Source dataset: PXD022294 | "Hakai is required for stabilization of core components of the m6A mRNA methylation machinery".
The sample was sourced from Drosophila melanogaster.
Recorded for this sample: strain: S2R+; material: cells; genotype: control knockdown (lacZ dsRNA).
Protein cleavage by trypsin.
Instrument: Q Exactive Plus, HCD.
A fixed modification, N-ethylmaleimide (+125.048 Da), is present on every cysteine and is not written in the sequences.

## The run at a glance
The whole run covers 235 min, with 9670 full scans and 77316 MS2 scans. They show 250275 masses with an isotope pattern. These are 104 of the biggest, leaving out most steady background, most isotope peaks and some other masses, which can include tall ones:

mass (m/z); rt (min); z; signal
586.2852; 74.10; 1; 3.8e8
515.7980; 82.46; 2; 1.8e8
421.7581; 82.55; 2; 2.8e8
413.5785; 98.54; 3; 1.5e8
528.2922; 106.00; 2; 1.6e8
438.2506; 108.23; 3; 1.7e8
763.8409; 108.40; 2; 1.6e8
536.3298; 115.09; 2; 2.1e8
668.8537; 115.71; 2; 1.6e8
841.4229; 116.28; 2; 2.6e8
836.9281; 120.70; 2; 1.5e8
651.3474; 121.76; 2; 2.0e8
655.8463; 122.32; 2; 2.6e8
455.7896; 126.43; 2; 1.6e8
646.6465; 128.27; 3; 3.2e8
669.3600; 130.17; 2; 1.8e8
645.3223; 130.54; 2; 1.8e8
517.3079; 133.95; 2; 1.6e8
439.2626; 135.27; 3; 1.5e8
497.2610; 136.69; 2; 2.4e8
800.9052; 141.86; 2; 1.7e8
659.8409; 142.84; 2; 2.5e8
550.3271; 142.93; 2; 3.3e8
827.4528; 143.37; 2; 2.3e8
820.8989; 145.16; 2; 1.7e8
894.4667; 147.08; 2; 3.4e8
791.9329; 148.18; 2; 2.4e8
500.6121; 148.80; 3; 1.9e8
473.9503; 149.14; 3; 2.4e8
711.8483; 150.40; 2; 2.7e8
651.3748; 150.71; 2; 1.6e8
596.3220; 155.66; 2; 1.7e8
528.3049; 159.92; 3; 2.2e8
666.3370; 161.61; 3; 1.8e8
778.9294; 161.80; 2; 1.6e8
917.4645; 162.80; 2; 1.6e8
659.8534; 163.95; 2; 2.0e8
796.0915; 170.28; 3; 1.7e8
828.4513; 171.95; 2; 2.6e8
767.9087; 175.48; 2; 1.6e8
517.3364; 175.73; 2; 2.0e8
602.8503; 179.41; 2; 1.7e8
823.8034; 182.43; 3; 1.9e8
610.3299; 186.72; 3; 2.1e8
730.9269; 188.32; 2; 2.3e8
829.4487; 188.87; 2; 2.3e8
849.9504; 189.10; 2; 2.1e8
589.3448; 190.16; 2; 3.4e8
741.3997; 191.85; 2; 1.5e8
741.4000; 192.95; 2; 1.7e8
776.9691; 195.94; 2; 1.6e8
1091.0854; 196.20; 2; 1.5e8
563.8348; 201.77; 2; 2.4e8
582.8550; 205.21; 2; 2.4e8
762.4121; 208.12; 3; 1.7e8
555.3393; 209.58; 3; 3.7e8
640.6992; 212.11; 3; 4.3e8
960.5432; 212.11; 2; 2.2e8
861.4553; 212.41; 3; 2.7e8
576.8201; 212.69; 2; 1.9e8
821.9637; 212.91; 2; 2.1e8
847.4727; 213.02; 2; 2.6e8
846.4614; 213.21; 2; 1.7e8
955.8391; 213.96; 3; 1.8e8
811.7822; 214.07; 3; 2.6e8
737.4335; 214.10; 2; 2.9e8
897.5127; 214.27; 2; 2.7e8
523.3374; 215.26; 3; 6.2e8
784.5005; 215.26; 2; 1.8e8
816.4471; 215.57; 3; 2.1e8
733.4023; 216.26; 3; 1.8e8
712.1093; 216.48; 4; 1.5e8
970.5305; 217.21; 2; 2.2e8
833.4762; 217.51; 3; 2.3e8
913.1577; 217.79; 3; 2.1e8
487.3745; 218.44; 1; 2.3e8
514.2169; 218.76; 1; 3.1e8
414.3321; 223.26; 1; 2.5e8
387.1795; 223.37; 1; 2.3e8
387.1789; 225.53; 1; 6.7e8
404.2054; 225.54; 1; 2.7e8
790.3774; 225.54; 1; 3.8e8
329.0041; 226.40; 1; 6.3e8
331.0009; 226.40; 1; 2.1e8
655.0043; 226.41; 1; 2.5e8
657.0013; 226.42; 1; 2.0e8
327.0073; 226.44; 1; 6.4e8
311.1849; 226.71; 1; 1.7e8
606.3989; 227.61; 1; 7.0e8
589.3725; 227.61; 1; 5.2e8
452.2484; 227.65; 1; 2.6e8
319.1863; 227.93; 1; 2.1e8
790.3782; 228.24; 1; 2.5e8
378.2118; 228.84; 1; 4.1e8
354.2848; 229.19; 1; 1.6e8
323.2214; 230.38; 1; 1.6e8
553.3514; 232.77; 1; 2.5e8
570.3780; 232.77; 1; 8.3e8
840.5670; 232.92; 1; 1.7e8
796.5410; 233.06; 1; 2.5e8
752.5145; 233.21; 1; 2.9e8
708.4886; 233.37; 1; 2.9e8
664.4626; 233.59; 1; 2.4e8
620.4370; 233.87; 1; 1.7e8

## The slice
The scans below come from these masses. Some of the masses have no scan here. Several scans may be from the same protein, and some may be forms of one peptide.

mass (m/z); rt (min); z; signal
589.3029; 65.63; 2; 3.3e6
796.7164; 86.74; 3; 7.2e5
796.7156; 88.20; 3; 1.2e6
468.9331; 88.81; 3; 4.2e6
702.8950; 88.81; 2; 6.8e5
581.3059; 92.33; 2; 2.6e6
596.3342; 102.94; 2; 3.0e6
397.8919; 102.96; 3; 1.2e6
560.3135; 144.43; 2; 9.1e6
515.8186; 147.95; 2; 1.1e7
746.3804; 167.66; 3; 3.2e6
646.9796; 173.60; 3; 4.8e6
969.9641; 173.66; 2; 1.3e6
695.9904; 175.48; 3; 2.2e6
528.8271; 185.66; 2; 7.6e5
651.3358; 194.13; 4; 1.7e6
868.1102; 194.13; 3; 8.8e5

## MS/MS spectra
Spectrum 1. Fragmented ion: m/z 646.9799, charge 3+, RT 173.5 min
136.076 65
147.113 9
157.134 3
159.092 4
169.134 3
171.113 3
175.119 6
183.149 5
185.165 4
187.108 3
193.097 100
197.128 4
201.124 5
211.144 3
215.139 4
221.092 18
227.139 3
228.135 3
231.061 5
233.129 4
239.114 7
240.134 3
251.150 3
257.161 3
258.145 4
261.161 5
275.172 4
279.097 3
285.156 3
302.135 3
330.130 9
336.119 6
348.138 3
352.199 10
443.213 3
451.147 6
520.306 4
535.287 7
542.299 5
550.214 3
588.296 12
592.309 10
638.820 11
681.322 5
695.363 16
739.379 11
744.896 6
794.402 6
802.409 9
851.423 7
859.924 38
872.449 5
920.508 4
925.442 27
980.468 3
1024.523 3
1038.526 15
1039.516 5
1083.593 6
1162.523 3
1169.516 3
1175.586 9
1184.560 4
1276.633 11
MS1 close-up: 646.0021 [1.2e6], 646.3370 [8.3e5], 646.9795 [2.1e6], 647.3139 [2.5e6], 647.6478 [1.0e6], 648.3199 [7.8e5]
Match: GYDDVITHLGEFGPYQK (very high, 99%)
Source protein: Organic cation transporter protein (Orct, Q9VCA2)
Fragment annotation: 193.10 -> a2, 136.08 -> Y immonium, 859.92 -> y15(2+), 925.44 -> y8, 221.09 -> b2, 695.36 -> y12(2+), 1038.53 -> y9, 588.30 -> y10(2+), 739.38 -> y6, 638.82 -> y11(2+), 1276.63 -> y11, 352.20 -> internal-ITH, 592.31 -> y5, 802.41 -> y14(2+), 147.11 -> y1, 330.13 -> internal-DDV, 1175.59 -> y10, 535.29 -> y4, 239.11 -> internal-TH, 744.90 -> y13(2+), 336.12 -> b3, 451.15 -> b4, 231.06 -> internal-DD, 215.14 -> internal-IT, 197.13 -> internal-IT-H2O, 275.17 -> y2, 258.15 -> y2-NH3, 251.15 -> internal-HL, 257.16 -> y2-H2O, 550.21 -> b5, 279.10 -> internal-YD, 443.21 -> internal-DDVI, 171.11 -> internal-LG

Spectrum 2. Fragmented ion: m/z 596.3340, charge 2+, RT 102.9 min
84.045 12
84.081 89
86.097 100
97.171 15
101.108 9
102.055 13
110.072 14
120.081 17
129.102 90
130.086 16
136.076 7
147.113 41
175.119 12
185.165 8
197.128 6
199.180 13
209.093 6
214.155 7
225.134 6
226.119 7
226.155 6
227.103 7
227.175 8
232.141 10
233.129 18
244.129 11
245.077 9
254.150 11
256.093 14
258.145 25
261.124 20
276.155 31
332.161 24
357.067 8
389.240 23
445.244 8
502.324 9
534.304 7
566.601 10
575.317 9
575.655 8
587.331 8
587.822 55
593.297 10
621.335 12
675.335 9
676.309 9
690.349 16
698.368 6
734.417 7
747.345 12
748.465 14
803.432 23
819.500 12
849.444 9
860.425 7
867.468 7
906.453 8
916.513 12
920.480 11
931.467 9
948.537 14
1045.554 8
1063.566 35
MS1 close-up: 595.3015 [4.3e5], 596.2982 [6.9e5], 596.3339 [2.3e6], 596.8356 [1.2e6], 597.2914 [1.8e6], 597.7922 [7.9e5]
Match: KDEAFVIIEK (very high, 99%)
Source protein: Organic cation transporter protein (Orct, Q9VCA2)
Fragment annotation: 86.10 -> L/I immonium, 129.10 -> y1-H2O, 84.08 -> K-NH3 immonium, 587.82 -> p-NH3(2+), 147.11 -> y1, 1063.57 -> y9, 276.16 -> y2, 258.15 -> y2-H2O, 389.24 -> y3, 803.43 -> b7, 120.08 -> F immonium, 690.35 -> b6, 130.09 -> y1-NH3, 748.47 -> y6, 948.54 -> y8, 199.18 -> internal-II-CO, 102.06 -> E immonium, 819.50 -> y7, 84.05 -> E-H2O immonium, 916.51 -> b8, 244.13 -> b2, 245.08 -> internal-DE, 502.32 -> y4, 101.11 -> a1, 1045.55 -> b9, 227.18 -> internal-II, 587.33 -> p-H2O(2+), 227.10 -> b2-NH3, 226.12 -> b2-H2O
Apparently also in the isolation window: DSAADLSPYVR/2 at m/z 597.29, with 175.12 -> y1, 534.30 -> y4, 621.34 -> y5, 734.42 -> y6, 849.44 -> y7, 920.48 -> y8

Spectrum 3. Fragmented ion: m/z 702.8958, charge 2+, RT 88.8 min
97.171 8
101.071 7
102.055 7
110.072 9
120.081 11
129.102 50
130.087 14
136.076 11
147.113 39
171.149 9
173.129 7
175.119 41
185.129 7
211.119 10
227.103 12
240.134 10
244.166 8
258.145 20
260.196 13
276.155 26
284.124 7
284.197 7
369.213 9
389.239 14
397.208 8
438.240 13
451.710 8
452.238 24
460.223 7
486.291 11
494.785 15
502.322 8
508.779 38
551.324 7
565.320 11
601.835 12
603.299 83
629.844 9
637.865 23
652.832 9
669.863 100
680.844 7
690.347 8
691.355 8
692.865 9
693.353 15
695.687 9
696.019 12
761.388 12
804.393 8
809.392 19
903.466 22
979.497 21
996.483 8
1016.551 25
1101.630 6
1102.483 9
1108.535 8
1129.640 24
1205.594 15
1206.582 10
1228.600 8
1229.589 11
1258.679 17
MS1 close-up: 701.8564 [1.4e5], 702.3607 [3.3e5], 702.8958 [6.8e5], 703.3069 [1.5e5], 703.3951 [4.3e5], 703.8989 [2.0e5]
Against scan 2, this peptide measures about 213.12 Da heavier. The peaks in common include scan 2's y1, y2, y3 and y4. Moved by the same mass: scan 2's b6 to 903.47 (b8 here), b7 to 1016.55 (b9 here), b8 to 1129.64 (b10 here), b9 to 1258.68 (b11 here).
Match: GRKDEAFVIIEK (high, 90%)
Source protein: Organic cation transporter protein (Orct, Q9VCA2)
Fragment annotation: 129.10 -> y1-H2O, 147.11 -> y1, 508.78 -> b9(2+), 276.16 -> y2, 1016.55 -> b9, 1129.64 -> b10, 452.24 -> b8(2+), 903.47 -> b8, 258.15 -> y2-H2O, 1258.68 -> b11, 130.09 -> y1-NH3, 389.24 -> y3, 120.08 -> F immonium, 565.32 -> b10(2+), 629.84 -> b11(2+), 502.32 -> y4, 804.39 -> b7, 102.06 -> E immonium
Apparently also in the isolation window: VVPEGITQYQNR/2 at m/z 702.37, with 175.12 -> y1, 809.39 -> y6, 979.50 -> y8, 1108.54 -> y9, 1205.59 -> y10

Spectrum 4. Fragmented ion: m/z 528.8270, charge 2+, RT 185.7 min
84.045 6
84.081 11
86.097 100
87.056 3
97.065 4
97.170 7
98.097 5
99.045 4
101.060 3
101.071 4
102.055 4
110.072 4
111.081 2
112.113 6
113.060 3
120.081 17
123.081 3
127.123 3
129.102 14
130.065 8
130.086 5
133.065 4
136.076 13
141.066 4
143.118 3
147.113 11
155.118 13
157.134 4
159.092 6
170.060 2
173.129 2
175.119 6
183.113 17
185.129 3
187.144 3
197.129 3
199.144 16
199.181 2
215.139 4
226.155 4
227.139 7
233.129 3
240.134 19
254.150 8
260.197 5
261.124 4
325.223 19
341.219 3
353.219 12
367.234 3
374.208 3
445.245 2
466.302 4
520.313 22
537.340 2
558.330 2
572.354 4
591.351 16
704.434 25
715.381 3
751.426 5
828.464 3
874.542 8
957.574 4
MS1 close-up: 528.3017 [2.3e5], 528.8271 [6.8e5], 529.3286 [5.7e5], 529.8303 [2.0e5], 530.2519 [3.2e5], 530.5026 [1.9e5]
Match: [Delta:H(2)C(2)]-VGGILAPYLK (moderate, 65%)
Source protein: Organic cation transporter protein (Orct, Q9VCA2), if the peptide is right
Fragment annotation: 86.10 -> L/I immonium, 704.43 -> y6, 520.31 -> y4, 240.13 -> b3, 325.22 -> a4, 183.11 -> b2, 591.35 -> y5, 129.10 -> y1-H2O, 155.12 -> a2, 136.08 -> Y immonium, 353.22 -> b4, 147.11 -> y1, 84.08 -> K-NH3 immonium, 874.54 -> y8, 130.09 -> y1-NH3, 260.20 -> y2, 98.10 -> a1, 261.12 -> internal-PY, 466.30 -> b5, 157.13 -> internal-LA-CO, 374.21 -> internal-PYL, 341.22 -> internal-GGIL, 185.13 -> internal-LA, 233.13 -> internal-PY-CO, 445.25 -> internal-LAPY, 537.34 -> b6

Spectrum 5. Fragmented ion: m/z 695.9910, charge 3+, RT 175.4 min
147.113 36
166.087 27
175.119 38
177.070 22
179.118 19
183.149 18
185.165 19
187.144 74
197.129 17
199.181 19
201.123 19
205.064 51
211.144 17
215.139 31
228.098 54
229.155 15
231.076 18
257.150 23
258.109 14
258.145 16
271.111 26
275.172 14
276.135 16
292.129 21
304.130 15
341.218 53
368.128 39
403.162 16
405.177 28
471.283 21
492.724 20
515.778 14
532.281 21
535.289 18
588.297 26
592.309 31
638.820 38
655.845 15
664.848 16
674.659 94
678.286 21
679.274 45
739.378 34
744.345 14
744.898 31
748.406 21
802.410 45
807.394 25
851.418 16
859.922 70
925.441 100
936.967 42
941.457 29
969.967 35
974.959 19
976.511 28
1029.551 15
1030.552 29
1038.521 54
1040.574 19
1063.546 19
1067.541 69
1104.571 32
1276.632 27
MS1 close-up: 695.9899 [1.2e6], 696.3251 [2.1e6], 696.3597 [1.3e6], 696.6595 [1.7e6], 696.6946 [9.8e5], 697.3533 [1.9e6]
Compared with scan 1, the neutral mass is about 147.03 Da heavier. Shared peaks include that scan's y8, y9, y10(2+), y11, y11(2+), y13(2+), y14(2+) and y15(2+). Moved by the same mass: that scan's b2 to 368.13 (b3 here).
Match: M[Oxidation]GYDDVITHLGEFGPYQK (very high, 99%)
Source protein: Organic cation transporter protein (Orct, Q9VCA2)
Fragment annotation: 925.44 -> y8, 674.66 -> p-CH4SO(3+), 859.92 -> y15(2+), 1038.52 -> y9, 205.06 -> b2, 802.41 -> y14(2+), 368.13 -> b3, 638.82 -> y11(2+), 147.11 -> y1, 969.97 -> y17(2+), 739.38 -> y6, 744.90 -> y13(2+), 592.31 -> y5, 941.46 -> y16(2+), 1276.63 -> y11, 588.30 -> y10(2+), 177.07 -> a2, 535.29 -> y4, 258.15 -> y2-NH3, 851.42 -> y15-NH3(2+), 304.13 -> b3-CH4SO, 275.17 -> y2

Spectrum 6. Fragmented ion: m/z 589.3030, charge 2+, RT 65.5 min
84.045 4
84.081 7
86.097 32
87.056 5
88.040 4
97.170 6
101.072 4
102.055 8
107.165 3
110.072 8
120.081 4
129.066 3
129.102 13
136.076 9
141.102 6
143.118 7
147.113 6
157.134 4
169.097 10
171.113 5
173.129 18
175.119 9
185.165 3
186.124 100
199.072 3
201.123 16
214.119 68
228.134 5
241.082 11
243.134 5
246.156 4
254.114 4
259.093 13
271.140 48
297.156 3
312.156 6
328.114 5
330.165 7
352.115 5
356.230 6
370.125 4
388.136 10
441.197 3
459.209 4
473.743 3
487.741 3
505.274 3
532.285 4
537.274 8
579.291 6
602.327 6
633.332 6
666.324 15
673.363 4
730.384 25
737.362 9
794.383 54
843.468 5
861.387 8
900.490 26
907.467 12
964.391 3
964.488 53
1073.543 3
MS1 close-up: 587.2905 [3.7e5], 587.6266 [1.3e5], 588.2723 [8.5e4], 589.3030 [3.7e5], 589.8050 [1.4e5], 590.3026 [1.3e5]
Match: NVGLGASSM[Oxidation]VAR (very high, 99%)
Source protein: Organic cation transporter protein (Orct, Q9VCA2)
Fragment annotation: 186.12 -> a2, 214.12 -> b2, 794.38 -> y8, 964.49 -> y10, 271.14 -> b3, 86.10 -> L/I immonium, 900.49 -> y10-CH4SO, 730.38 -> y8-CH4SO, 666.32 -> y6, 907.47 -> y9, 175.12 -> y1, 737.36 -> y7, 143.12 -> internal-GL-CO, 602.33 -> y6-CH4SO, 579.29 -> y5, 171.11 -> internal-GL, 228.13 -> internal-GLG, 87.06 -> a1, 843.47 -> y9-CH4SO, 101.07 -> internal-GA-CO, 532.29 -> y11(2+), 254.11 -> b3-NH3, 673.36 -> y7-CH4SO, 246.16 -> y2, 129.07 -> internal-GA, 473.74 -> y10-H2O(2+)

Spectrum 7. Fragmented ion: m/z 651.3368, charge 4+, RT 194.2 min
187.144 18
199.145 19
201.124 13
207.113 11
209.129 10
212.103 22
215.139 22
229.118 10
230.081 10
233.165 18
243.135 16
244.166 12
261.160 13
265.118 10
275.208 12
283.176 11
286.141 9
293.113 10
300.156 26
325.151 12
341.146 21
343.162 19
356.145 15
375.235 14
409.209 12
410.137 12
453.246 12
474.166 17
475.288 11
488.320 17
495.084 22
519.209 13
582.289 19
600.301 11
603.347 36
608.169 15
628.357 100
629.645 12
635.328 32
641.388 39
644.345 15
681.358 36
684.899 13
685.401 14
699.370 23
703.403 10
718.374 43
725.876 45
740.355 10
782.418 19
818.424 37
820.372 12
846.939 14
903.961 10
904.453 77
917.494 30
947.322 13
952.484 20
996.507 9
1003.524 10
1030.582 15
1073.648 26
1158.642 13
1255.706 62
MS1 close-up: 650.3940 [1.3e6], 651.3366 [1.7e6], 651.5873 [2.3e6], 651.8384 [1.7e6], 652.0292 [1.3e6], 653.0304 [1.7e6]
Match: ENKVEVPNEIYEQLVDEVAEKK (very high, 98%)
Source protein: Organic cation transporter protein (Orct, Q9VCA2)
Fragment annotation: 725.88 -> y12(2+), 818.42 -> y7, 681.36 -> b6-H2O, 635.33 -> y16(3+), 917.49 -> y8, 300.16 -> internal-EVA, 699.37 -> b6, 341.15 -> internal-PNE, 952.48 -> y16(2+), 582.29 -> b5-H2O, 782.42 -> y13(2+), 644.35 -> y11(2+), 1030.58 -> y9, 846.94 -> y14(2+), 1158.64 -> y10, 453.25 -> b4-H2O, 275.21 -> y2, 475.29 -> y4, 600.30 -> b5, 903.96 -> y15(2+), 703.40 -> y6

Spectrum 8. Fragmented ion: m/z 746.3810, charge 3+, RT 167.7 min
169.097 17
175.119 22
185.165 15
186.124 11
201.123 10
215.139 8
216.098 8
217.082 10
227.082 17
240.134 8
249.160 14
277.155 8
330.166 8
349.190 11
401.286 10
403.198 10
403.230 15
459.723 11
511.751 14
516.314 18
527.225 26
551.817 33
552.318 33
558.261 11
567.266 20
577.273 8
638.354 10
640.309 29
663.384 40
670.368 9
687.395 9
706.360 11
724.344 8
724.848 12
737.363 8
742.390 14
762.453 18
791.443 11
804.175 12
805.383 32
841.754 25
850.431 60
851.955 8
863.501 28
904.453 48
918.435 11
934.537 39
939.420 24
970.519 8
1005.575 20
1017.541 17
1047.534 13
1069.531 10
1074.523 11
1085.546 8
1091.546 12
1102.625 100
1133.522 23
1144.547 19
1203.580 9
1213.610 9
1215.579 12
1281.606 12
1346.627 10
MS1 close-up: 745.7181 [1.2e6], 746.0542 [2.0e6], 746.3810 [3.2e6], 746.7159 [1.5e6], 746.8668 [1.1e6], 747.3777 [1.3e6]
Match: KKQDEM[Oxidation]AASQPAATVFDLLR via the M+2 peak (high, 90%)
Source protein: Organic cation transporter protein (Orct, Q9VCA2)
Fragment annotation: 1102.63 -> y10, 663.38 -> y5, 934.54 -> y8, 552.32 -> y10(2+) 13C, 551.82 -> y10(2+), 863.50 -> y7, 1133.52 -> b10, 175.12 -> y1, 567.27 -> b10(2+), 1005.58 -> y9, 762.45 -> y6, 516.31 -> y4, 918.44 -> b8, 558.26 -> b10-H2O(2+), 459.72 -> b8(2+), 401.29 -> y3, 1069.53 -> b10-CH4SO, 240.13 -> internal-PAA

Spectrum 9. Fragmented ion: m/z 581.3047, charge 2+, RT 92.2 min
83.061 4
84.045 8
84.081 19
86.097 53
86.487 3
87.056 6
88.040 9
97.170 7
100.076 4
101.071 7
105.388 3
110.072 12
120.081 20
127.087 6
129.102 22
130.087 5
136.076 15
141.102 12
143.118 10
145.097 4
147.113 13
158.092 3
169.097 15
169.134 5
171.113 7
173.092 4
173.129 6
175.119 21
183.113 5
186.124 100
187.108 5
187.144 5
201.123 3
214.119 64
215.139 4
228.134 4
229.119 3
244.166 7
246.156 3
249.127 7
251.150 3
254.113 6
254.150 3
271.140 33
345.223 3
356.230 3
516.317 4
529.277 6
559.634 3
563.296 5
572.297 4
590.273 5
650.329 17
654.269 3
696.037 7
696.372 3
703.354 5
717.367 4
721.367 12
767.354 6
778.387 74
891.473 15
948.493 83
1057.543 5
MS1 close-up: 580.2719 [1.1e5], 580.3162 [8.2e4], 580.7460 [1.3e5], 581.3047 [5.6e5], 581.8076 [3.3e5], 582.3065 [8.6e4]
Against scan 6, the neutral mass is about 16.00 Da lighter. The peaks in common include scan 6's b2, b3, y1 and y2. Shifted by that mass: scan 6's y5 to 563.30, y6 to 650.33, y7 to 721.37, y8 to 778.39, y9 to 891.47.
Match: NVGLGASSMVAR (very high, 99%)
Source protein: Organic cation transporter protein (Orct, Q9VCA2)
Fragment annotation: 186.12 -> a2, 948.49 -> y10, 778.39 -> y8, 214.12 -> b2, 86.10 -> L/I immonium, 271.14 -> b3, 175.12 -> y1, 650.33 -> y6, 891.47 -> y9, 721.37 -> y7, 143.12 -> internal-GL-CO, 171.11 -> internal-GL, 87.06 -> a1, 254.11 -> b3-NH3, 703.35 -> y7-H2O, 563.30 -> y5, 572.30 -> p-H2O(2+), 228.13 -> internal-GLG, 158.09 -> y1-NH3, 345.22 -> y3, 246.16 -> y2

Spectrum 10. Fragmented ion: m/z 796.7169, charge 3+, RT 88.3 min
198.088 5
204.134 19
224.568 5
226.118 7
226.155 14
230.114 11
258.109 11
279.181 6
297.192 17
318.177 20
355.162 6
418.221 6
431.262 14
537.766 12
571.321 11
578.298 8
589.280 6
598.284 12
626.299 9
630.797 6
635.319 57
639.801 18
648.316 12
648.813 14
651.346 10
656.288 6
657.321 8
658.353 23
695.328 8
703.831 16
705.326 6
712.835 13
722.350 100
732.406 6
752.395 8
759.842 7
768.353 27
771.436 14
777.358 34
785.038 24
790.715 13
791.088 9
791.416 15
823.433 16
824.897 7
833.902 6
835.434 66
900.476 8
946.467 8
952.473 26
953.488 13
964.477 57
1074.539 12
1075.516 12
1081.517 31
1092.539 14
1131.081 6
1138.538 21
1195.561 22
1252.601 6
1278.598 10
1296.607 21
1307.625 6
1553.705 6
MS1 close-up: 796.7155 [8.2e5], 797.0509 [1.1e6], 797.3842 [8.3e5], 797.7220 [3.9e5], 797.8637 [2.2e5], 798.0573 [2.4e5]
Match: KPAPQETAEEGGTQELSGM[Oxidation]LNGK (very high, 99%)
Source protein: Organic cation transporter protein (Orct, Q9VCA2)
Fragment annotation: 722.35 -> y7, 835.43 -> y8, 635.32 -> y6, 964.48 -> y9, 777.36 -> b15(2+), 1081.52 -> b10, 768.35 -> b15-H2O(2+), 952.47 -> b9, 658.35 -> y7-CH4SO, 1195.56 -> b12, 1296.61 -> b13, 1138.54 -> b11, 318.18 -> y3, 204.13 -> y2, 639.80 -> b13-H2O(2+), 297.19 -> b3, 703.83 -> b14-H2O(2+), 823.43 -> b8, 1092.54 -> y10, 771.44 -> y8-CH4SO, 431.26 -> y4, 648.81 -> b13(2+), 226.16 -> b2, 712.84 -> b14(2+), 790.72 -> p-H2O(3+), 537.77 -> y10-H2O(2+), 1075.52 -> y10-NH3, 598.28 -> b12(2+), 258.11 -> internal-QE, 230.11 -> internal-TQ, 571.32 -> y6-CH4SO, 1278.60 -> b13-H2O, 651.35 -> b6, 946.47 -> y9-H2O, 900.48 -> y9-CH4SO, 752.40 -> b7, 578.30 -> y5, 226.12 -> internal-PQ, 824.90 -> b16-H2O(2+), 589.28 -> b12-H2O(2+), 1307.63 -> y13, 833.90 -> b16(2+), 279.18 -> b3-H2O, 355.16 -> internal-PQE, 418.22 -> y8(2+), 705.33 -> y7-NH3, 1553.71 -> b15, 656.29 -> internal-PQETAE

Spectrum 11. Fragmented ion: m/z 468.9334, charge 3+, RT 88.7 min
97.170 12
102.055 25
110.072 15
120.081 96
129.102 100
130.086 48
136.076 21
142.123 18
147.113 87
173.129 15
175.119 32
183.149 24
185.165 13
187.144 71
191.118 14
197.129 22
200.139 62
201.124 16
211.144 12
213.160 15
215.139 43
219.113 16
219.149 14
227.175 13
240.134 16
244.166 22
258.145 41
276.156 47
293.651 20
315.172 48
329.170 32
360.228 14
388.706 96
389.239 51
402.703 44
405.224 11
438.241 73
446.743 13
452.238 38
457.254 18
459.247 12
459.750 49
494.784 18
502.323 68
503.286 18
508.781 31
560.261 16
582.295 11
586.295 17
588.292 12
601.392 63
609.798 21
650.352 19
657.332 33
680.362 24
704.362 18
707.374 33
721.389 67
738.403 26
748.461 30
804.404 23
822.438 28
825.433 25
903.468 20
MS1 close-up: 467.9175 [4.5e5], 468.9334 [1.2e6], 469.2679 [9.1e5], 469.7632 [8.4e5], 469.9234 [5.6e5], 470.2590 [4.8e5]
The same neutral mass as scan 3, in a different charge state and at about the same time. The peaks in common include scan 3's b7, b8, b8(2+), b9(2+), y1, y2, y3 and y4.
Match: GRKDEAFVIIEK (very high, 99%)
Source protein: Organic cation transporter protein (Orct, Q9VCA2)
Fragment annotation: 129.10 -> y1-H2O, 120.08 -> F immonium, 147.11 -> y1, 502.32 -> y4, 601.39 -> y5, 389.24 -> y3, 130.09 -> y1-NH3, 276.16 -> y2, 402.70 -> b7(2+), 258.15 -> y2-H2O, 452.24 -> b8(2+), 657.33 -> b6, 329.17 -> b6(2+), 508.78 -> b9(2+), 748.46 -> y6, 102.06 -> E immonium, 804.40 -> b7, 903.47 -> b8, 293.65 -> b5(2+), 457.25 -> b4, 586.30 -> b5, 360.23 -> internal-FVI

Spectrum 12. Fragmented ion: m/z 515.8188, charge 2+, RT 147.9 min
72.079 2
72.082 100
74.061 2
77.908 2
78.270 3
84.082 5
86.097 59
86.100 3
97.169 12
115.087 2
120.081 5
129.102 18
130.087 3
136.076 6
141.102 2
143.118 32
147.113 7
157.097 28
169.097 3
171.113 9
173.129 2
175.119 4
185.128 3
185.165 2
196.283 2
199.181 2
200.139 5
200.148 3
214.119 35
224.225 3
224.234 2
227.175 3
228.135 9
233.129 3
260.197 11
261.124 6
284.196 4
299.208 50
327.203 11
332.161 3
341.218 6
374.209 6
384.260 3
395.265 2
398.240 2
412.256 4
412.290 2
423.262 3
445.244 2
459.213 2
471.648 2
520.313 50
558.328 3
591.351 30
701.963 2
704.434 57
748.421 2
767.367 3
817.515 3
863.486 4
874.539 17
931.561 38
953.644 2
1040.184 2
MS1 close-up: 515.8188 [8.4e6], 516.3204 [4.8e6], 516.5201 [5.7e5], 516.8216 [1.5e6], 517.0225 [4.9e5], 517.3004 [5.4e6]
Match: VGGILAPYLK (very high, 99%)
Source protein: Organic cation transporter protein (Orct, Q9VCA2)
Fragment annotation: 72.08 -> V immonium, 86.10 -> L/I immonium, 704.43 -> y6, 520.31 -> y4, 299.21 -> a4, 931.56 -> y9, 214.12 -> b3, 143.12 -> internal-GI-CO, 591.35 -> y5, 157.10 -> b2, 129.10 -> a2, 874.54 -> y8, 327.20 -> b4, 260.20 -> y2, 171.11 -> internal-GI, 228.14 -> internal-GGI, 147.11 -> y1, 136.08 -> Y immonium, 341.22 -> internal-GGIL, 261.12 -> internal-PY, 374.21 -> internal-PYL, 84.08 -> K-NH3 immonium, 284.20 -> internal-GIL, 169.10 -> internal-AP, 130.09 -> y1-NH3, 233.13 -> internal-PY-CO, 817.52 -> y7, 332.16 -> internal-APY, 423.26 -> y3, 185.13 -> internal-LA, 227.18 -> internal-IL, 445.24 -> internal-LAPY, 395.27 -> internal-ILAP, 141.10 -> internal-AP-CO, 199.18 -> internal-IL-CO

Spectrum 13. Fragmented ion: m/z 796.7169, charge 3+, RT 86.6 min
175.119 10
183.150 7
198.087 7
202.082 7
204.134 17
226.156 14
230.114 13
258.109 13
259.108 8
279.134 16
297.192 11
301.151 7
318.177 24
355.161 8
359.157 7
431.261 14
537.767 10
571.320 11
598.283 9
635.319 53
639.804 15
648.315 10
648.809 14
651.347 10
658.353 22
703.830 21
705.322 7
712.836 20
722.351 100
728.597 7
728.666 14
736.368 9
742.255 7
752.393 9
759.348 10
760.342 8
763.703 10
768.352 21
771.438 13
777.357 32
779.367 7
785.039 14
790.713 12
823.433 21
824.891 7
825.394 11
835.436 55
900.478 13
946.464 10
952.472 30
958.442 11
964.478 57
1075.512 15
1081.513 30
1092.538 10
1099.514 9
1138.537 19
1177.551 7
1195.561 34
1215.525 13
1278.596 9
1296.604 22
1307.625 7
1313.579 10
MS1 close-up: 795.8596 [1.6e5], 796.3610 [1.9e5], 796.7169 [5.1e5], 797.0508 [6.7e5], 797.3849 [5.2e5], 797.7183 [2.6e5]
Same precursor as scan 10, but 2 min earlier. The peaks in common include scan 10's y3, y4, y6, y7, y8, y9, y10 and y13.
Match: KPAPQETAEEGGTQELSGM[Oxidation]LNGK (very high, 99%)
Source protein: Organic cation transporter protein (Orct, Q9VCA2)
Fragment annotation: 722.35 -> y7, 964.48 -> y9, 835.44 -> y8, 635.32 -> y6, 1195.56 -> b12, 777.36 -> b15(2+), 952.47 -> b9, 1081.51 -> b10, 318.18 -> y3, 1296.60 -> b13, 658.35 -> y7-CH4SO, 823.43 -> b8, 703.83 -> b14-H2O(2+), 768.35 -> b15-H2O(2+), 712.84 -> b14(2+), 1138.54 -> b11, 204.13 -> y2, 1075.51 -> y10-NH3, 639.80 -> b13-H2O(2+), 431.26 -> y4, 226.16 -> b2, 648.81 -> b13(2+), 258.11 -> internal-QE, 771.44 -> y8-CH4SO, 900.48 -> y9-CH4SO, 230.11 -> internal-TQ, 790.71 -> p-H2O(3+), 825.39 -> b16-NH3(2+), 297.19 -> b3, 571.32 -> y6-CH4SO, 537.77 -> y10-H2O(2+), 1092.54 -> y10, 946.46 -> y9-H2O, 651.35 -> b6, 752.39 -> b7, 1278.60 -> b13-H2O, 598.28 -> b12(2+), 355.16 -> internal-PQE, 301.15 -> y3-NH3, 359.16 -> internal-QET, 1177.55 -> b12-H2O, 705.32 -> y7-NH3, 824.89 -> b16-H2O(2+), 1307.63 -> y13

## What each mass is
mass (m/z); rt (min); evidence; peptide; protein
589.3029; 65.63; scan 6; NVGLGASSM[Oxidation]VAR; Orct
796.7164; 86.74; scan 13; KPAPQETAEEGGTQELSGM[Oxidation]LNGK; Orct
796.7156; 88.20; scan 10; KPAPQETAEEGGTQELSGM[Oxidation]LNGK; Orct
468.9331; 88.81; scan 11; GRKDEAFVIIEK; Orct
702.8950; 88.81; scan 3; GRKDEAFVIIEK; Orct
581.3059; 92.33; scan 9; NVGLGASSMVAR; Orct
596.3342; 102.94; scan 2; KDEAFVIIEK; Orct
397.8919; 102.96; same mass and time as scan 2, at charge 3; KDEAFVIIEK; Orct
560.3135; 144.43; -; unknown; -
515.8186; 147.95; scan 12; VGGILAPYLK; Orct
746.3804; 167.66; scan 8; KKQDEM[Oxidation]AASQPAATVFDLLR via the M+2 peak; Orct
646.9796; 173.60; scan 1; GYDDVITHLGEFGPYQK; Orct
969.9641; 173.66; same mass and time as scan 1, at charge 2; GYDDVITHLGEFGPYQK; Orct
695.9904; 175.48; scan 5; M[Oxidation]GYDDVITHLGEFGPYQK; Orct
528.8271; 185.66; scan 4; [Delta:H(2)C(2)]-VGGILAPYLK (uncertain); Orct, if the peptide is right
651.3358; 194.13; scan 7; ENKVEVPNEIYEQLVDEVAEKK; Orct
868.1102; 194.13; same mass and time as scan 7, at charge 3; ENKVEVPNEIYEQLVDEVAEKK; Orct

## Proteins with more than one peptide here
- Scans 1, 2, 3, 5, 6, 7, 8, 9, 10, 11, 12 and 13: 9 peptides of Organic cation transporter protein (Orct, Q9VCA2). These scans cover residues 1-18, 275-286, 290-330, 454-475 and 524-546 of its 548 residues. Scan 4 may belong here too.